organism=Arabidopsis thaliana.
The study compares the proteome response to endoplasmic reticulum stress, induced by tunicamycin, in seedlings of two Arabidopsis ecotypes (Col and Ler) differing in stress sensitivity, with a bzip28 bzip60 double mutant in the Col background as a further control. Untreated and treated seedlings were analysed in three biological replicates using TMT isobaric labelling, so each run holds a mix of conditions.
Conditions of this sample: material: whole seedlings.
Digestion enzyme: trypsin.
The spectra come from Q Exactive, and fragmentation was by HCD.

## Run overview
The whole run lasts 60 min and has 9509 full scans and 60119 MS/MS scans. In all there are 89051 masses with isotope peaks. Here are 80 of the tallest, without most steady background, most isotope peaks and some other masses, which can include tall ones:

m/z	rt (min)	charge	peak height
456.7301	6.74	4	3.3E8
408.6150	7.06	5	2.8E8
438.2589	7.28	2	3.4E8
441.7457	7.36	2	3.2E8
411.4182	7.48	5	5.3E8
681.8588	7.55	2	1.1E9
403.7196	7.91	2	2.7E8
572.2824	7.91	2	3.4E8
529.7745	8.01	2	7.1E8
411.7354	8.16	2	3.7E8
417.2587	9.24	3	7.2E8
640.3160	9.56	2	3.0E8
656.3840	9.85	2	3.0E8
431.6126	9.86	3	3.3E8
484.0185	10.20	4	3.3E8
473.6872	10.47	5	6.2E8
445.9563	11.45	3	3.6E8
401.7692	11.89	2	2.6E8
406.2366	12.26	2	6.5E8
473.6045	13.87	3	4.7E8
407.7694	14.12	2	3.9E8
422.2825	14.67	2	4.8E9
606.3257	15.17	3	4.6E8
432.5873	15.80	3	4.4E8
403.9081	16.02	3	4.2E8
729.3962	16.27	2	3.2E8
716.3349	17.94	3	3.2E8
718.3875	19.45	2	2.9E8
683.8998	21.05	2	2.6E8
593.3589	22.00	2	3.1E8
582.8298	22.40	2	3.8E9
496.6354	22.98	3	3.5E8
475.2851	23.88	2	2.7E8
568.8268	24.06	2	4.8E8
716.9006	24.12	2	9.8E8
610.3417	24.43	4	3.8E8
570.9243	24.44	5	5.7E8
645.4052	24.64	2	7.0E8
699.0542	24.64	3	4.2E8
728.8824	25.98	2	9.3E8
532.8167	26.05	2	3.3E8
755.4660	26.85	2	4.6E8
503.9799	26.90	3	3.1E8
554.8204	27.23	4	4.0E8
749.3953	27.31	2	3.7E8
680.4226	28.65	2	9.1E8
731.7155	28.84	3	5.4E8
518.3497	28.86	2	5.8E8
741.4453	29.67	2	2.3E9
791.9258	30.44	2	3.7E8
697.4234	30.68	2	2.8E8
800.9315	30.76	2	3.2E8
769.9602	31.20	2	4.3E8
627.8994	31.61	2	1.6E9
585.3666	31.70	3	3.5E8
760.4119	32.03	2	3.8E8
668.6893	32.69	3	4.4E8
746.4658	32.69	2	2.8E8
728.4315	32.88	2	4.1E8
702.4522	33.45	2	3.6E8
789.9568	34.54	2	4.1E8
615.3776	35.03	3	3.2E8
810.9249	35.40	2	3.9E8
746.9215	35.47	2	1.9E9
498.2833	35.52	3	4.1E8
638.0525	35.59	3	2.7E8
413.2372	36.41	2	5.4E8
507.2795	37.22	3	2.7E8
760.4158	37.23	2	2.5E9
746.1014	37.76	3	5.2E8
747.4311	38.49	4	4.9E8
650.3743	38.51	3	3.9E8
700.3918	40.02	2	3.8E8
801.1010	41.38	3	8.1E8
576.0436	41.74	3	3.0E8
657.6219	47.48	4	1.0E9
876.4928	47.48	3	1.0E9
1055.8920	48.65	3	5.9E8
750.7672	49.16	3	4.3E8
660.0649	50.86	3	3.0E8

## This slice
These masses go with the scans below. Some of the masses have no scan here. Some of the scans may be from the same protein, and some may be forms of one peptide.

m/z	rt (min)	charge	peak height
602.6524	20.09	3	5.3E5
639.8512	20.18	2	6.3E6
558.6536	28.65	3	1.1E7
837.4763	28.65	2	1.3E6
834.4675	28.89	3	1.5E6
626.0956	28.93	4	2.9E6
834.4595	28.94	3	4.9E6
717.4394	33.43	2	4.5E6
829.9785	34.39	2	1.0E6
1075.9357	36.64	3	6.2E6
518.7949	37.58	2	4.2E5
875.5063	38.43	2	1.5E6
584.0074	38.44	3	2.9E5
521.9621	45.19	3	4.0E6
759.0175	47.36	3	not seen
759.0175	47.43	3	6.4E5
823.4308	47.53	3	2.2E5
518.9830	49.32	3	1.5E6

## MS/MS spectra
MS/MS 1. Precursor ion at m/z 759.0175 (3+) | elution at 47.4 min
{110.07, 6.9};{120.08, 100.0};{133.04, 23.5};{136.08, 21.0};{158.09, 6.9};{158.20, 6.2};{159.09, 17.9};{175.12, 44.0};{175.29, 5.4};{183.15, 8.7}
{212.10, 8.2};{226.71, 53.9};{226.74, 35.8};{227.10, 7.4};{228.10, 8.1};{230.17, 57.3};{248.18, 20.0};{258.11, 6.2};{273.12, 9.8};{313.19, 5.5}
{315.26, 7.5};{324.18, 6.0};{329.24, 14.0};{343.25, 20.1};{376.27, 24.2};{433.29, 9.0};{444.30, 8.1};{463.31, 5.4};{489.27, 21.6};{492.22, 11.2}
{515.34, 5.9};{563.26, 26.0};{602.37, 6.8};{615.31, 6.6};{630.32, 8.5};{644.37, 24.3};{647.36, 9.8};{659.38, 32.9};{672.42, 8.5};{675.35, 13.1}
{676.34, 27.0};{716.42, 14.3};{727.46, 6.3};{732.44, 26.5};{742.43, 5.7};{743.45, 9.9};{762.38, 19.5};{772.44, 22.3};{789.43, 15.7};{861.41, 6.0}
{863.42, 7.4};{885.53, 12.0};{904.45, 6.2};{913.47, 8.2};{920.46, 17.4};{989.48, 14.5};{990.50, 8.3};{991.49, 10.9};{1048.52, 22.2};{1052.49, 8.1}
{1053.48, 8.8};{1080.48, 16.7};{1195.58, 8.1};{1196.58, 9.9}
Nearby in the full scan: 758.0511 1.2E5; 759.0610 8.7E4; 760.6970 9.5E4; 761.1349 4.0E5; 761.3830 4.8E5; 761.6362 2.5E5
Ions assigned:
y1: 175.12
y4: 492.22
y5: 563.26
y6: 676.34
y7: 789.43
y8: 904.45
y9: 991.49
y10: 1048.52
y11: 1195.58
b1: 329.24
b2: 489.27
b3: 675.35
b4: 762.38
b5: 863.42
b6: 920.46
b7: 1080.48
y1-NH3: 158.09
y2-NH3: 273.12
a3: 647.36
a7: 1052.49
immonium F: 120.08
immonium C(cam): 133.04
immonium W: 159.09
whole tag: 230.17
y11+i: 1196.58
Proposed peptide: [TMT6plex]-VC[Carbamidomethyl]WSTGC[Carbamidomethyl]FGSDILAAMDR
Confidence in the match: almost certain
Close rivals: none
Source protein: Subtilisin-like protease SBT1.8 (SBT1.8, Q9ZUF6)

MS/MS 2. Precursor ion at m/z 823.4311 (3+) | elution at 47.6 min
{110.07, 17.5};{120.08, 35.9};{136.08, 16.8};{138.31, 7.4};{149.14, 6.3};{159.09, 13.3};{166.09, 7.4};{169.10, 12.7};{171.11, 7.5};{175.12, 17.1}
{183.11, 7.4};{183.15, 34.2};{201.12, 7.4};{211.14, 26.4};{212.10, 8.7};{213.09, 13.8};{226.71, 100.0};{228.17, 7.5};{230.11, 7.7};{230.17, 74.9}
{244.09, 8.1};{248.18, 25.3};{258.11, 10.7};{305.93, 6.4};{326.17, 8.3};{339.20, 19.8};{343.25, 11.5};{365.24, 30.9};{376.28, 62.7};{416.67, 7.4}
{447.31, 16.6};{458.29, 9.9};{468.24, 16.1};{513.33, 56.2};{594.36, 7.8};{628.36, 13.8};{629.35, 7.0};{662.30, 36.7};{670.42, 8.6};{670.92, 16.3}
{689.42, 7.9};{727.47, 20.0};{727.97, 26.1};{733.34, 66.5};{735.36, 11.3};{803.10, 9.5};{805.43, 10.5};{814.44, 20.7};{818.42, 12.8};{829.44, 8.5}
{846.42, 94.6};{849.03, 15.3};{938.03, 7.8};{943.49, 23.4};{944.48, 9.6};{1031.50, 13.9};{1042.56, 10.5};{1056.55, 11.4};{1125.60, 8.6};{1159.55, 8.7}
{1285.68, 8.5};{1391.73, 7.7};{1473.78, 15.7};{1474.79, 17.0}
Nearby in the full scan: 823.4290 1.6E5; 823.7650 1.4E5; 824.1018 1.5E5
Ions assigned:
y1: 376.28
y2: 513.33
y3: 628.36
y4: 814.44
y6: 1042.56
b4: 662.30
b5: 733.34
b6: 846.42
b7: 943.49
b8: 1056.55
a6: 818.42
internal-PLQ: 339.20
internal-PLQE: 468.24
immonium H: 110.07
immonium W: 159.09
whole tag: 230.17
b7+i: 944.48
Proposed peptide: [TMT6plex]-ADMDALPLQELVEWDHK[TMT6plex]
Confidence in the match: almost certain
Close rivals: none
Source protein: IAA-amino acid hydrolase ILR1-like 3 (ILL3, O81641)

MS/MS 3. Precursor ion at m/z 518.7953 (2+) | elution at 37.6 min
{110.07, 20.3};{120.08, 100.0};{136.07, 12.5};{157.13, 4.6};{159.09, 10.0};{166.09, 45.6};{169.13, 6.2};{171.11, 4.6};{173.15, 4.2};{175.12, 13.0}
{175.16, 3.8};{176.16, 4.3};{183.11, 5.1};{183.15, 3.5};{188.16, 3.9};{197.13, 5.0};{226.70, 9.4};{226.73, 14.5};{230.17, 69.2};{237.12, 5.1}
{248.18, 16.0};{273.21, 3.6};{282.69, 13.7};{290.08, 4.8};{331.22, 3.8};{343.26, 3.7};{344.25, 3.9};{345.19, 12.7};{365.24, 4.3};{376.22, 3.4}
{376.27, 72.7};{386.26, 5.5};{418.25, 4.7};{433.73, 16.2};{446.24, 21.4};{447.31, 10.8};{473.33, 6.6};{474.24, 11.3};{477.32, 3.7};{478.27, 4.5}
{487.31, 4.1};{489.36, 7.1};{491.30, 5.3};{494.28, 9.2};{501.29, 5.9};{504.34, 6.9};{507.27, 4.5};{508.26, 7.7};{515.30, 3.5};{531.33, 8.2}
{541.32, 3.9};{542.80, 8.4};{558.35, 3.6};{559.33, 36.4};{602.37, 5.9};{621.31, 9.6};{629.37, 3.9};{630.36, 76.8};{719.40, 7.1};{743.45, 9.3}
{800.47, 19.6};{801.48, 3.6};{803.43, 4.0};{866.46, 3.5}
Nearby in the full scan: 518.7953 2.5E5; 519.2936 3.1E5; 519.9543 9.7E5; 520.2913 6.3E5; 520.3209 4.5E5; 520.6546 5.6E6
Ions assigned:
y1: 166.09
y2: 237.12
b1: 345.19
b2: 446.24
b3: 559.33
b4: 630.36
b5: 743.45
b6: 800.47
b3-H2O: 541.32
a2: 418.25
a3: 531.33
a4: 602.37
internal-IG: 171.11
immonium F: 120.08
whole tag: 230.17
b6+i: 801.48
Proposed peptide: [TMT6plex]-DTIAIGAF
Confidence in the match: highly likely
Close rivals: none
Source protein: Subtilisin-like protease SBT1.8 (SBT1.8, Q9ZUF6) (or a close relative)

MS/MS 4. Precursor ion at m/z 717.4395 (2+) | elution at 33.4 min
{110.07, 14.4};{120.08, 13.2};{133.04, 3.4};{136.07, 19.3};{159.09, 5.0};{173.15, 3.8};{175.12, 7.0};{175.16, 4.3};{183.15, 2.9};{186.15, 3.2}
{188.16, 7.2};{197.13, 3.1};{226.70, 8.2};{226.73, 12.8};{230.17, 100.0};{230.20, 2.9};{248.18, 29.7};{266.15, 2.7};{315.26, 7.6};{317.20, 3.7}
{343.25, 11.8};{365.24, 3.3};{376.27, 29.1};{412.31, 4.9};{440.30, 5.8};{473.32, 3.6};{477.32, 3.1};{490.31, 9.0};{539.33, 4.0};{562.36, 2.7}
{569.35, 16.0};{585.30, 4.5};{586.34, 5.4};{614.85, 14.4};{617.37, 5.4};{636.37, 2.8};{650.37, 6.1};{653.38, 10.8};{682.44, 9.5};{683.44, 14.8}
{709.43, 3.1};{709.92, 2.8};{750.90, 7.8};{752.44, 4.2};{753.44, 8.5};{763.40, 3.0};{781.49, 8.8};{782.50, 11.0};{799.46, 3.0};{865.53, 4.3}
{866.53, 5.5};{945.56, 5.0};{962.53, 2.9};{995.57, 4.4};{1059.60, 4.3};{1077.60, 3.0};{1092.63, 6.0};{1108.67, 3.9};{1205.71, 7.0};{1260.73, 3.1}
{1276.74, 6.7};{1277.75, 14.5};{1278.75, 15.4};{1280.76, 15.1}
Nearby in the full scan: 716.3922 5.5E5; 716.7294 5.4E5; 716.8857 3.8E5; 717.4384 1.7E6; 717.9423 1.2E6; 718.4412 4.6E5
Ions assigned:
y1: 376.27
y2: 490.31
y3: 653.38
y4: 752.44
y5: 865.53
b2: 440.30
b3: 569.35
b5: 781.49
a2: 412.31
immonium Y: 136.07
whole tag: 230.17
Proposed peptide: [TMT6plex]-PLELVYNK[TMT6plex]
Confidence in the match: almost certain
Close rivals: none
Source protein: Subtilisin-like protease SBT1.8 (SBT1.8, Q9ZUF6)

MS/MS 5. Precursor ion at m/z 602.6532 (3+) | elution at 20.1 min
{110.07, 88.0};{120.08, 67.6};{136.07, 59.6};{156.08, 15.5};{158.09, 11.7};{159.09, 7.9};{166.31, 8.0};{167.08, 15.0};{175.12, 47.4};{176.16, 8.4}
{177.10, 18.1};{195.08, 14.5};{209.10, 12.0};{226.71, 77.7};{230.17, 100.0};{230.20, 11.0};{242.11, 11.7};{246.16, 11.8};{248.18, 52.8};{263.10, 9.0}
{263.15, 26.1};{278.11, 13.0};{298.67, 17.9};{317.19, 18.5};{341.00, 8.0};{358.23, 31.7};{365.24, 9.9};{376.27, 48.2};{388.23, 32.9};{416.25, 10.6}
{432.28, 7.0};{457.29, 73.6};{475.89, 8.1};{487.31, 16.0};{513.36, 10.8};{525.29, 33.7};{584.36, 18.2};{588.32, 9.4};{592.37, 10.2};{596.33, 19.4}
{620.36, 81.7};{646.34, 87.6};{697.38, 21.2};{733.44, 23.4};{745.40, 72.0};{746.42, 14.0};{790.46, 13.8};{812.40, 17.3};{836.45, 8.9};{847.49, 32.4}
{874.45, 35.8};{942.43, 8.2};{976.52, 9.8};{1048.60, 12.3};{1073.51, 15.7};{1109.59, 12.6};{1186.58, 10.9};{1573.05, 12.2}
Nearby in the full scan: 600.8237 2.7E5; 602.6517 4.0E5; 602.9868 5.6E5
Ions assigned:
y1: 175.12
y2: 246.16
y3: 317.19
y4: 388.23
y5: 525.29
y5(2+): 263.15
y6: 596.33
y6(2+): 298.67
y7: 697.38
y8: 812.40
y11: 1073.51
y12: 1186.58
b1: 358.23
b2: 457.29
b3: 620.36
b4: 733.44
b5: 790.46
b6: 847.49
b8: 1109.59
y1-NH3: 158.09
y9-NH3: 942.43
a3: 592.37
internal-AH: 209.10
internal-FD: 263.10
immonium H: 110.07
immonium F: 120.08
immonium Y: 136.07
whole tag: 230.17
Proposed peptide: [TMT6plex]-QVYLGGFDTAHAAAR
Confidence in the match: almost certain
Close rivals: none
Source protein: Floral homeotic protein APETALA 2 (AP2, P47927) (or a close relative)

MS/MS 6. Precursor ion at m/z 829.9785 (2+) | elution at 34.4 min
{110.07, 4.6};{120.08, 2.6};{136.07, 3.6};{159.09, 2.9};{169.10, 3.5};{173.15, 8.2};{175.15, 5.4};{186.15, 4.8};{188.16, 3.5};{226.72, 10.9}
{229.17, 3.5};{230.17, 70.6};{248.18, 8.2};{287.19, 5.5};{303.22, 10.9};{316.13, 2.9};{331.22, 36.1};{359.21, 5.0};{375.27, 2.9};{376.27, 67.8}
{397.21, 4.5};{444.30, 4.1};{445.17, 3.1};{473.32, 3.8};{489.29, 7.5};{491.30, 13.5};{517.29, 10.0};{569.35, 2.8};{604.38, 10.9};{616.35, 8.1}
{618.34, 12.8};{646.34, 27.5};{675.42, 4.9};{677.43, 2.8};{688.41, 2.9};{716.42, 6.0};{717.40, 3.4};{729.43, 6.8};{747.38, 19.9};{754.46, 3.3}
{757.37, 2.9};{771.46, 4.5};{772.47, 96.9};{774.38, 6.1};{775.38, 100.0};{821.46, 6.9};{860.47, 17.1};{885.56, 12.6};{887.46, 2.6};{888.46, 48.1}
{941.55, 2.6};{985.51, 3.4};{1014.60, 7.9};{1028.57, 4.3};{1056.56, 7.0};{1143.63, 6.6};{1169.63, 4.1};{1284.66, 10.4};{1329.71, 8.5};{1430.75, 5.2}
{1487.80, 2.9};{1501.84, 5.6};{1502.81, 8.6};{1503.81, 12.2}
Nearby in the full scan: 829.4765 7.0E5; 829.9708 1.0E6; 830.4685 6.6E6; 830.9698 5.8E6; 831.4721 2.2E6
Ions assigned:
y1: 376.27
y4: 677.43
y6: 941.55
y7: 1028.57
b1: 331.22
b2: 444.30
b4: 717.40
a1: 303.22
immonium Y: 136.07
immonium W: 159.09
whole tag: 230.17
Proposed peptide: [TMT6plex]-TLWSTYTSIK[TMT6plex] selected as M+1
Confidence in the match: almost certain
Close rivals: none
Source protein: Glycine--tRNA ligase, chloroplastic/mitochondrial 2 (EDD1, Q8L785)

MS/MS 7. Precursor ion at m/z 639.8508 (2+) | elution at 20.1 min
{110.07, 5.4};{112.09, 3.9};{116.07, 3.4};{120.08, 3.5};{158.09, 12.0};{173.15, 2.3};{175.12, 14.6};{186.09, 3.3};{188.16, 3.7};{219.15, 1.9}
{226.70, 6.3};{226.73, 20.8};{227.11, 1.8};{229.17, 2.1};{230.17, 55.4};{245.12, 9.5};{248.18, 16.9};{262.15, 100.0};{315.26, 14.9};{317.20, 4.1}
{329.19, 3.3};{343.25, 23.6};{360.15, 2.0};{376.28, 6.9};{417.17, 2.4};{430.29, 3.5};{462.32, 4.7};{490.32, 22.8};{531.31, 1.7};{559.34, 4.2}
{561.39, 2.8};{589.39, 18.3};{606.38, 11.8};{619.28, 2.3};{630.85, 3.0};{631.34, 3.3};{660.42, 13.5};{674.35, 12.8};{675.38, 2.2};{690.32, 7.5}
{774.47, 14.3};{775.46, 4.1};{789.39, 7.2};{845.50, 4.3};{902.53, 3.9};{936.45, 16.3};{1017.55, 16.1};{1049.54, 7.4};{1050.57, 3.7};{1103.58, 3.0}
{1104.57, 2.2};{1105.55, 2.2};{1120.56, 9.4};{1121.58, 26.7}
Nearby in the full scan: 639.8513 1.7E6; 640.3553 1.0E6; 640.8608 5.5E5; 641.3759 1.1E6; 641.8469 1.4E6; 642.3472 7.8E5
Ions assigned:
y1: 175.12
y2: 262.15
y6: 619.28
y7: 690.32
y8: 789.39
y9: 936.45
b1: 343.25
b2: 490.32
b3: 589.39
b4: 660.42
b5: 774.47
b6: 845.50
b7: 902.53
b8: 1017.55
b9: 1104.57
y1-NH3: 158.09
y2-NH3: 245.12
y3-NH3: 360.15
y4-NH3: 417.17
a1: 315.26
a2: 462.32
a3: 561.39
precursor-H2O(2+): 630.85
precursor-NH3(2+): 631.34
internal-AN: 186.09
immonium R-NH3: 112.09
immonium F: 120.08
whole tag: 230.17
b5+i: 775.46
Proposed peptide: [TMT6plex]-LFVANAGDSR
Confidence in the match: almost certain
Close rivals: none
Source protein: Probable protein phosphatase 2C 21 (PPC4-2, O81716) (or a close relative)

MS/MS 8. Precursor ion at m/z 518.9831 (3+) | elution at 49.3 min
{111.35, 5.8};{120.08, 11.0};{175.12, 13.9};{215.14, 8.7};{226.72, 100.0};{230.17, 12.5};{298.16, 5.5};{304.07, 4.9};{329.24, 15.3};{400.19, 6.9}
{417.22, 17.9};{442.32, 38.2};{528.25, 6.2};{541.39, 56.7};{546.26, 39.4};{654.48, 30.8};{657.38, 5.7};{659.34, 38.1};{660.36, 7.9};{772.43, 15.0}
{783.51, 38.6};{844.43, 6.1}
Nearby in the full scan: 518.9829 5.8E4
Ions assigned:
y1: 175.12
y3: 417.22
y4: 546.26
y5: 659.34
y6: 772.43
b1: 329.24
b2: 442.32
b3: 541.39
b4: 654.48
b5: 783.51
y3-NH3: 400.19
y4-H2O: 528.25
whole tag: 230.17
Proposed peptide: [TMT6plex]-VLVLELLENQR
Confidence in the match: almost certain
Close rivals: none
Source protein: Glycine--tRNA ligase, chloroplastic/mitochondrial 2 (EDD1, Q8L785)

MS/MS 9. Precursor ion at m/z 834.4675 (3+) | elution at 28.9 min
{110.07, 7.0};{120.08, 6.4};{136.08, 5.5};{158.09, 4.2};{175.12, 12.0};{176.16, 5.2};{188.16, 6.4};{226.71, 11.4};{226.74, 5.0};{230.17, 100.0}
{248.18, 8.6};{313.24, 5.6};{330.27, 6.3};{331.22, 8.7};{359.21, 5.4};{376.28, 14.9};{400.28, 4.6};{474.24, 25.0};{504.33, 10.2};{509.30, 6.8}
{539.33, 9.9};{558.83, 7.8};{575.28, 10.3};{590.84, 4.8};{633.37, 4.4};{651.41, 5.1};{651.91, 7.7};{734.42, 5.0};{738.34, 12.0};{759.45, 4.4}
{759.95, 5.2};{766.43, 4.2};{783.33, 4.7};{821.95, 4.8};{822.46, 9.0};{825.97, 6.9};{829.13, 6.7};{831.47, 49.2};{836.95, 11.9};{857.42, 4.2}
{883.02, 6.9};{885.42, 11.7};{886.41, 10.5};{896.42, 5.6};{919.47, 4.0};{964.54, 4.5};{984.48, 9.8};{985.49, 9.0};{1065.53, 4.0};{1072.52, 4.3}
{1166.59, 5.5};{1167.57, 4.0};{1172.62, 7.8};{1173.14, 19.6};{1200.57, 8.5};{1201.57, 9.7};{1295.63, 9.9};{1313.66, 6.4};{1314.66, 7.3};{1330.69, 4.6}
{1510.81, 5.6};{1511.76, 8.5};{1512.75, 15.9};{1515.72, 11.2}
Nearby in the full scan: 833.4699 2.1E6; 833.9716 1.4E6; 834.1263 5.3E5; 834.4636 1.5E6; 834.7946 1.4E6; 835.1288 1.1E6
Ions assigned:
y1: 376.28
y2: 504.33
y3: 633.37
y4: 734.42
y5: 831.47
y7(2+): 651.41
y9(2+): 759.45
b1: 359.21
b2: 474.24
b3: 575.28
b4: 738.34
b5: 885.42
b6: 984.48
b8: 1200.57
b9: 1313.66
b9-H2O: 1295.63
a1: 331.22
a5: 857.42
immonium F: 120.08
immonium Y: 136.08
whole tag: 230.17
y7(2+)+i: 651.91
y9(2+)+i: 759.95
b5+i: 886.41
b6+i: 985.49
b8+i: 1201.57
b9+i: 1314.66
Proposed peptide: [TMT6plex]-EDTYFVSELK[TMT6plex]PTEQK[TMT6plex]
Confidence in the match: highly likely
Close rivals: none
Source protein: Patellin-6 (PATL6, Q9SCU1)

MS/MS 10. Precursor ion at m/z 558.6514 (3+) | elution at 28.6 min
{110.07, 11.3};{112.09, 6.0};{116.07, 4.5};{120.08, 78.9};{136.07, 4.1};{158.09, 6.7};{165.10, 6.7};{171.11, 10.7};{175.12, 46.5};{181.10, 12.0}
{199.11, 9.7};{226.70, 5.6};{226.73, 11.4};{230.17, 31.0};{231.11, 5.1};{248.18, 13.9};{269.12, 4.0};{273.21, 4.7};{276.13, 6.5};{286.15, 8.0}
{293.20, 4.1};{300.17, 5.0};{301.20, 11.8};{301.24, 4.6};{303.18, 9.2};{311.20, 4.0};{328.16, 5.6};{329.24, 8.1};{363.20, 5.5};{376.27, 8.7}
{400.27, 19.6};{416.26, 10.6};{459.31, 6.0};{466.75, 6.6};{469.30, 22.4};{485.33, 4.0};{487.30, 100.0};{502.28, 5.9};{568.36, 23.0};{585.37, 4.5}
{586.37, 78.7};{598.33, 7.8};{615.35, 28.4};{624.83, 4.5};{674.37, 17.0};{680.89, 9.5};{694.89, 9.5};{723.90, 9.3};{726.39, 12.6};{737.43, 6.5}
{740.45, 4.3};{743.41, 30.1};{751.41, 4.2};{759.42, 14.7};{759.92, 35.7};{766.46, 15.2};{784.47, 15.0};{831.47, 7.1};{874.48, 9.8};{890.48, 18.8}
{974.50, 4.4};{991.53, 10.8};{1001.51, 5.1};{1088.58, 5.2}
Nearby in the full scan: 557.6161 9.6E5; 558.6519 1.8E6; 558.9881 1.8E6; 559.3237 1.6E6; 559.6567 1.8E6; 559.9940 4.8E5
Ions assigned:
y1: 175.12
y2: 303.18
y3: 416.26
y5: 615.35
y6: 743.41
y7: 890.48
y8: 991.53
y9: 1088.58
b1: 301.20
b2: 400.27
b3: 487.30
b4: 586.37
b6: 784.47
y1-NH3: 158.09
y2-NH3: 286.15
y5-NH3: 598.33
y6-NH3: 726.39
y8-NH3: 974.50
b3-H2O: 469.30
b4-H2O: 568.36
b6-H2O: 766.46
a1: 273.21
a3: 459.31
internal-PT-CO: 171.11
internal-PT-H2O: 181.10
internal-PT: 199.11
internal-FQ: 276.13
internal-QQA: 328.16
immonium R-NH3: 112.09
immonium F: 120.08
whole tag: 230.17
Proposed peptide: [TMT6plex]-AVSVPTFQQAIQR
Confidence in the match: almost certain
Close rivals: none
Source protein: Glycine--tRNA ligase, chloroplastic/mitochondrial 2 (EDD1, Q8L785)

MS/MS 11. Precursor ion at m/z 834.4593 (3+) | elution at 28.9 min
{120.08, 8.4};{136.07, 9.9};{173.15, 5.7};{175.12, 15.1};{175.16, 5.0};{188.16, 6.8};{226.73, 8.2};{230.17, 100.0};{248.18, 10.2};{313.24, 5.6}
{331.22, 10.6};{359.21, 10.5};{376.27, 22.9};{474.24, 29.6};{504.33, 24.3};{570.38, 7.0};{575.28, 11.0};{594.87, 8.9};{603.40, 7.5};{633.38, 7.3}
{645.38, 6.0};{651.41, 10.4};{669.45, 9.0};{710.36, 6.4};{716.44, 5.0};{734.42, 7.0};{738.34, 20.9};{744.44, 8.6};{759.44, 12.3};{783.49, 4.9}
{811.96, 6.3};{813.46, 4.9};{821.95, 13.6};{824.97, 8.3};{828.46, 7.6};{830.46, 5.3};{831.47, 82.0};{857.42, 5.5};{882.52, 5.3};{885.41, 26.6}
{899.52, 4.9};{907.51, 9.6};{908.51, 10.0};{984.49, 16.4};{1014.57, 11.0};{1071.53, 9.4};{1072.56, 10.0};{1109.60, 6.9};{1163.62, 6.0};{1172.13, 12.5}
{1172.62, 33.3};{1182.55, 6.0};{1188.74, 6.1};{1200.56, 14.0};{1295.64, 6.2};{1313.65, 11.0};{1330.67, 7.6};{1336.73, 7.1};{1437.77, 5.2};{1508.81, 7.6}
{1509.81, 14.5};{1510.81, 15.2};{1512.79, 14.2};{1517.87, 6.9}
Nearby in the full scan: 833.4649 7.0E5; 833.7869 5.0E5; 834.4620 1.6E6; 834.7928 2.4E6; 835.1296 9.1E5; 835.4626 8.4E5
The same precursor as scan 9 and at about the same time. Recurring here: that scan's b9, y1, y2, y3, y4, y5, y7(2+) and y9(2+).
Ions assigned:
y1: 376.27
y2: 504.33
y3: 633.38
y4: 734.42
y5: 831.47
y6: 1188.74
y6(2+): 594.87
y7(2+): 651.41
y9: 1517.87
y9(2+): 759.44
y11(2+): 882.52
y13(2+): 1014.57
b1: 359.21
b2: 474.24
b3: 575.28
b4: 738.34
b5: 885.41
b6: 984.49
b7: 1071.53
b8: 1200.56
b9: 1313.65
y5-H2O: 813.46
b8-H2O: 1182.55
b9-H2O: 1295.64
a1: 331.22
a4: 710.36
a5: 857.42
precursor-H2O(3+): 828.46
internal-LK[TMT6plex]PT: 669.45
immonium F: 120.08
immonium Y: 136.07
whole tag: 230.17
Proposed peptide: [TMT6plex]-EDTYFVSELK[TMT6plex]PTEQK[TMT6plex]
Confidence in the match: almost certain
Close rivals: none
Source protein: Patellin-6 (PATL6, Q9SCU1)

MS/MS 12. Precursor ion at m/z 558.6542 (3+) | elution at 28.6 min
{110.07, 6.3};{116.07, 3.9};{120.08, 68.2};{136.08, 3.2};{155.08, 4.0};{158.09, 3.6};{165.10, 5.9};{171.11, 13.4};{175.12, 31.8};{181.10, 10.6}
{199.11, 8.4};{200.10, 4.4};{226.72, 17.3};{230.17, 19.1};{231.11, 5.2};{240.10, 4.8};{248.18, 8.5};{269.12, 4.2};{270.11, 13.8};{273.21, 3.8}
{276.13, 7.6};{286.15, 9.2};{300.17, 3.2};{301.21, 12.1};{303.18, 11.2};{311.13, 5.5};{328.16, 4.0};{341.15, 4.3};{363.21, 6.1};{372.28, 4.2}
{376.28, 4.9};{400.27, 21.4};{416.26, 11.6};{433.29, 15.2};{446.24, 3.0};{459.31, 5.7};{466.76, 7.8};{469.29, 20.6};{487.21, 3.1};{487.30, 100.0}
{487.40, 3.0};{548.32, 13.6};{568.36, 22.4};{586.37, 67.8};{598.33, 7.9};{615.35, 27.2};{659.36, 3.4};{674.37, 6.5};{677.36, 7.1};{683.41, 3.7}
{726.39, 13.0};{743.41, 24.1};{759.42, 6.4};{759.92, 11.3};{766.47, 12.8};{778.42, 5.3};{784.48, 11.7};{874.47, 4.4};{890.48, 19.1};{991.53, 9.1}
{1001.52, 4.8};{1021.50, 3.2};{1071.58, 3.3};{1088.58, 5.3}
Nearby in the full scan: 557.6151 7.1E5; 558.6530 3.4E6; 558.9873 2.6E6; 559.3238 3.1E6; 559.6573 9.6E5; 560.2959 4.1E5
Same precursor as scan 10 and at about the same time. Shared peaks include scan 10's y1, y2, y3, y5, y6, y7, y8 and y9.
Ions assigned:
y1: 175.12
y2: 303.18
y3: 416.26
y5: 615.35
y6: 743.41
y7: 890.48
y8: 991.53
y9: 1088.58
b1: 301.21
b2: 400.27
b3: 487.30
b4: 586.37
b6: 784.48
y1-NH3: 158.09
y2-NH3: 286.15
y5-NH3: 598.33
y6-NH3: 726.39
b3-H2O: 469.29
b4-H2O: 568.36
b6-H2O: 766.47
a1: 273.21
a2: 372.28
a3: 459.31
internal-PT-CO: 171.11
internal-PT-H2O: 181.10
internal-PT: 199.11
internal-QA: 200.10
internal-FQ: 276.13
internal-QQA: 328.16
immonium F: 120.08
whole tag: 230.17
Proposed peptide: [TMT6plex]-AVSVPTFQQAIQR
Confidence in the match: almost certain
Close rivals: none
Source protein: Glycine--tRNA ligase, chloroplastic/mitochondrial 2 (EDD1, Q8L785)

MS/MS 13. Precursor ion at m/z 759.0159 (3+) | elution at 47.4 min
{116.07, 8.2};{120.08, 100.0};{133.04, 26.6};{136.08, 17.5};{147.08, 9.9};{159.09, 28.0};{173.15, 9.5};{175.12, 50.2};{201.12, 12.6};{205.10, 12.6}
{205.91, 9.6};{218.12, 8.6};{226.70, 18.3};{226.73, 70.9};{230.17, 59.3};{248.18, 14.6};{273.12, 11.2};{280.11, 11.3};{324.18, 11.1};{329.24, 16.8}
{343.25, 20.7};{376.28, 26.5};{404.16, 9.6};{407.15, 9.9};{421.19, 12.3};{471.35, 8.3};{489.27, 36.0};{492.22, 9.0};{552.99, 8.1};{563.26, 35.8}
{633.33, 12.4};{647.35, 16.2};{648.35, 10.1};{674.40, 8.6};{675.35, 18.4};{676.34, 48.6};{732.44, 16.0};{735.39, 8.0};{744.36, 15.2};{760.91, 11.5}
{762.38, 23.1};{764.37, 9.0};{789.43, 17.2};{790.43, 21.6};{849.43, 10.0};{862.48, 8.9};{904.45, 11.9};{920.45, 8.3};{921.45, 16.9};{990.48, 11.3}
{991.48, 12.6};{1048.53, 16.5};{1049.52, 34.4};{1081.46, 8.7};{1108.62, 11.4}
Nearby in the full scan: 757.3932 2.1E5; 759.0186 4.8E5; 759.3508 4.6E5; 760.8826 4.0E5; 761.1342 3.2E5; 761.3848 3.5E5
Same precursor as scan 1 and at about the same time. The peaks in common include scan 1's y1, y4, y5, y6, y7, y8, y9 and y10.
Ions assigned:
y1: 175.12
y3: 421.19
y4: 492.22
y5: 563.26
y6: 676.34
y7: 789.43
y8: 904.45
y9: 991.48
y10: 1048.53
b1: 329.24
b2: 489.27
b3: 675.35
b4: 762.38
b6: 920.45
y2-NH3: 273.12
y3-NH3: 404.16
b4-H2O: 744.36
a3: 647.35
internal-FG: 205.10
internal-FGSD: 407.15
immonium F: 120.08
immonium C(cam): 133.04
immonium W: 159.09
whole tag: 230.17
a3+i: 648.35
Proposed peptide: [TMT6plex]-VC[Carbamidomethyl]WSTGC[Carbamidomethyl]FGSDILAAMDR
Confidence in the match: almost certain
Close rivals: none
Source protein: Subtilisin-like protease SBT1.8 (SBT1.8, Q9ZUF6)

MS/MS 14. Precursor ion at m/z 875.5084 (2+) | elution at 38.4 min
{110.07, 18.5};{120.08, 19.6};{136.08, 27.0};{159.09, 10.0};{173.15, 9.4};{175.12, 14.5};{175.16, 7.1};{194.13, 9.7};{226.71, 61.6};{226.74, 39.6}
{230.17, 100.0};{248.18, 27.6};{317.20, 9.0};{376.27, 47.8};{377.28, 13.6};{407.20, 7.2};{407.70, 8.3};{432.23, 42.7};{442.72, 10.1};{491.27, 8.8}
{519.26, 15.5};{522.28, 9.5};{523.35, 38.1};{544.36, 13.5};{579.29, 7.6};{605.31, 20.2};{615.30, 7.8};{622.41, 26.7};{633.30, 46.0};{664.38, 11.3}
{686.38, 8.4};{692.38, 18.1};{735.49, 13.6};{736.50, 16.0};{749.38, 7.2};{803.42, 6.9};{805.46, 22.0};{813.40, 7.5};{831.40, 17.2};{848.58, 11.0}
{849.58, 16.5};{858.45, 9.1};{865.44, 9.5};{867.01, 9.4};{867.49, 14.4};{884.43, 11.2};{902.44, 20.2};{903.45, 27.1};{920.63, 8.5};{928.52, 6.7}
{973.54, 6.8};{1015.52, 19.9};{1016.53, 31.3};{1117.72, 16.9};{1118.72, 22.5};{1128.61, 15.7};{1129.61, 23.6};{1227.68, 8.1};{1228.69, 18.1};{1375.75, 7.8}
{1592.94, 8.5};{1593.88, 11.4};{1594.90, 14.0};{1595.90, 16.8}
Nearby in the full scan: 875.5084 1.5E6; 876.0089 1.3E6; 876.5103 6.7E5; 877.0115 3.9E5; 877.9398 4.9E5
Ions assigned:
y1: 376.27
y2: 523.35
y3: 622.41
y4: 735.49
y5: 848.58
y8: 1117.72
b1: 317.20
b2: 432.23
b3: 519.26
b4: 633.30
b6: 831.40
b7: 902.44
b8: 1015.52
b9: 1128.61
b10: 1227.68
b4-H2O: 615.30
b6-H2O: 813.40
b7-H2O: 884.43
a3: 491.27
a4: 605.31
a6: 803.42
precursor-NH3(2+): 867.01
immonium F: 120.08
whole tag: 230.17
y1+i: 377.28
precursor-NH3(2+)+i: 867.49
y8+i: 1118.72
Proposed peptide: [TMT6plex]-SDSNPTALLVFK[TMT6plex]
Confidence in the match: almost certain
Close rivals: none
Source protein: a variant or close relative of Subtilisin-like protease SBT1.8 (SBT1.8, Q9ZUF6)

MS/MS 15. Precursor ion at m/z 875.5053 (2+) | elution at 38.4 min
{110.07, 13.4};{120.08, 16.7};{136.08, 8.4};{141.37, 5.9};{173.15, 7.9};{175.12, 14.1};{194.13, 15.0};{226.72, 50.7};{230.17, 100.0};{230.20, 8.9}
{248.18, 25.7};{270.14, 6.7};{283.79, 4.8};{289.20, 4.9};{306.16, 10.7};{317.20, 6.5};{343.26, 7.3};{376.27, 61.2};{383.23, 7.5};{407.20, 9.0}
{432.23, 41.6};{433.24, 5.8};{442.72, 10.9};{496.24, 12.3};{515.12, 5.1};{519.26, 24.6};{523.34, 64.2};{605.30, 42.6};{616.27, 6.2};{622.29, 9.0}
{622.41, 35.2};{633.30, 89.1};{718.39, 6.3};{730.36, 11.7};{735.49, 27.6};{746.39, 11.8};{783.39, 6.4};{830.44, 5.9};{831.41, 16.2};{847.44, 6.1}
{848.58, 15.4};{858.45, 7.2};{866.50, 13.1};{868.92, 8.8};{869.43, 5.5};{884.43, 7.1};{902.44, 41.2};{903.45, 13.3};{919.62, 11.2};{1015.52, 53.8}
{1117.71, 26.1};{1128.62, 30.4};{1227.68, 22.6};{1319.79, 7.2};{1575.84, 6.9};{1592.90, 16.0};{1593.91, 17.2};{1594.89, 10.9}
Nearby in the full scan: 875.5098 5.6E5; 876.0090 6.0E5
Same precursor as scan 14 and at about the same time. The peaks in common include that scan's b9, b10, y1, y2, y3, y4, y5 and y8.
Ions assigned:
y1: 376.27
y2: 523.34
y3: 622.41
y4: 735.49
y5: 848.58
y6: 919.62
y8: 1117.71
b1: 317.20
b2: 432.23
b3: 519.26
b4: 633.30
b5: 730.36
b6: 831.41
b7: 902.44
b8: 1015.52
b9: 1128.62
b10: 1227.68
b7-H2O: 884.43
a1: 289.20
a4: 605.30
precursor-H2O(2+): 866.50
internal-PTA: 270.14
internal-PTAL: 383.23
immonium F: 120.08
whole tag: 230.17
b2+i: 433.24
b7+i: 903.45
Proposed peptide: [TMT6plex]-SDSNPTALLVFK[TMT6plex]
Confidence in the match: almost certain
Close rivals: none
Source protein: a variant or close relative of Subtilisin-like protease SBT1.8 (SBT1.8, Q9ZUF6)

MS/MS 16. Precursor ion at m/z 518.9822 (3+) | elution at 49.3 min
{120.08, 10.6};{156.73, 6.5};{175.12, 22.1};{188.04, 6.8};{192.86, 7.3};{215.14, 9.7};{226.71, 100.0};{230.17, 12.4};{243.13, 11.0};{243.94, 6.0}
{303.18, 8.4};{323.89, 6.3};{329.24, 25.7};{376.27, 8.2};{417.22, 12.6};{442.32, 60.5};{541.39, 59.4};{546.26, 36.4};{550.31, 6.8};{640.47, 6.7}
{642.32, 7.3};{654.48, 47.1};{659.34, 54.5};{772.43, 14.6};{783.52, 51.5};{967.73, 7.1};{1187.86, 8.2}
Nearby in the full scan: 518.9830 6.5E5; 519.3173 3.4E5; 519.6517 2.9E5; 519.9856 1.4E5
The same precursor as scan 8 and at about the same time. Shared peaks include that scan's b3, b4, b5, y1, y3, y4, y5 and y6.
Ions assigned:
y1: 175.12
y2: 303.18
y3: 417.22
y4: 546.26
y5: 659.34
y6: 772.43
b1: 329.24
b2: 442.32
b3: 541.39
b4: 654.48
b5: 783.52
y5-NH3: 642.32
internal-LE-CO: 215.14
internal-LE: 243.13
whole tag: 230.17
Proposed peptide: [TMT6plex]-VLVLELLENQR
Confidence in the match: almost certain
Close rivals: none
Source protein: Glycine--tRNA ligase, chloroplastic/mitochondrial 2 (EDD1, Q8L785)

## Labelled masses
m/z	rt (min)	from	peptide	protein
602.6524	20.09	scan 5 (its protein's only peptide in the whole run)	[TMT6plex]-QVYLGGFDTAHAAAR	AP2 (or a close relative) (rests on one peptide)
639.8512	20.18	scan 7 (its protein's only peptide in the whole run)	[TMT6plex]-LFVANAGDSR	PPC4-2 (or a close relative) (rests on one peptide)
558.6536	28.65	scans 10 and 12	[TMT6plex]-AVSVPTFQQAIQR	EDD1
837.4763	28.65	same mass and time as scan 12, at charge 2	[TMT6plex]-AVSVPTFQQAIQR	EDD1
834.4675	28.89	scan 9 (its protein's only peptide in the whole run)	[TMT6plex]-EDTYFVSELK[TMT6plex]PTEQK[TMT6plex]	PATL6 (rests on one peptide)
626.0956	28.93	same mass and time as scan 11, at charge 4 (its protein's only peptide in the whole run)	[TMT6plex]-EDTYFVSELK[TMT6plex]PTEQK[TMT6plex]	PATL6 (rests on one peptide)
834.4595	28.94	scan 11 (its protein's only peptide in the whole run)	[TMT6plex]-EDTYFVSELK[TMT6plex]PTEQK[TMT6plex]	PATL6 (rests on one peptide)
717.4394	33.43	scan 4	[TMT6plex]-PLELVYNK[TMT6plex]	SBT1.8
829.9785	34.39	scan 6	[TMT6plex]-TLWSTYTSIK[TMT6plex] selected as M+1	EDD1
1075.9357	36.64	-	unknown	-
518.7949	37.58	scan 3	[TMT6plex]-DTIAIGAF	SBT1.8 (or a close relative)
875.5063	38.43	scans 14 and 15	[TMT6plex]-SDSNPTALLVFK[TMT6plex]	a variant or close relative of SBT1.8
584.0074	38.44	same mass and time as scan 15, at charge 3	[TMT6plex]-SDSNPTALLVFK[TMT6plex]	a variant or close relative of SBT1.8
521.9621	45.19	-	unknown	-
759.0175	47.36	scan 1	[TMT6plex]-VC[Carbamidomethyl]WSTGC[Carbamidomethyl]FGSDILAAMDR	SBT1.8
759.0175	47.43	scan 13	[TMT6plex]-VC[Carbamidomethyl]WSTGC[Carbamidomethyl]FGSDILAAMDR	SBT1.8
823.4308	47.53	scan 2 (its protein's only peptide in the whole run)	[TMT6plex]-ADMDALPLQELVEWDHK[TMT6plex]	ILL3 (rests on one peptide)
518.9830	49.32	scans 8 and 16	[TMT6plex]-VLVLELLENQR	EDD1

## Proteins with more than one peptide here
- Scans 1, 3, 4, 13, 14 and 15: 4 peptides of Subtilisin-like protease SBT1.8 (SBT1.8, Q9ZUF6) or of its close relatives.
- Scans 6, 8, 10, 12 and 16: 3 peptides of Glycine--tRNA ligase, chloroplastic/mitochondrial 2 (EDD1, Q8L785). These scans cover residues 67-79, 409-419 and 992-1001 of its 1067 residues.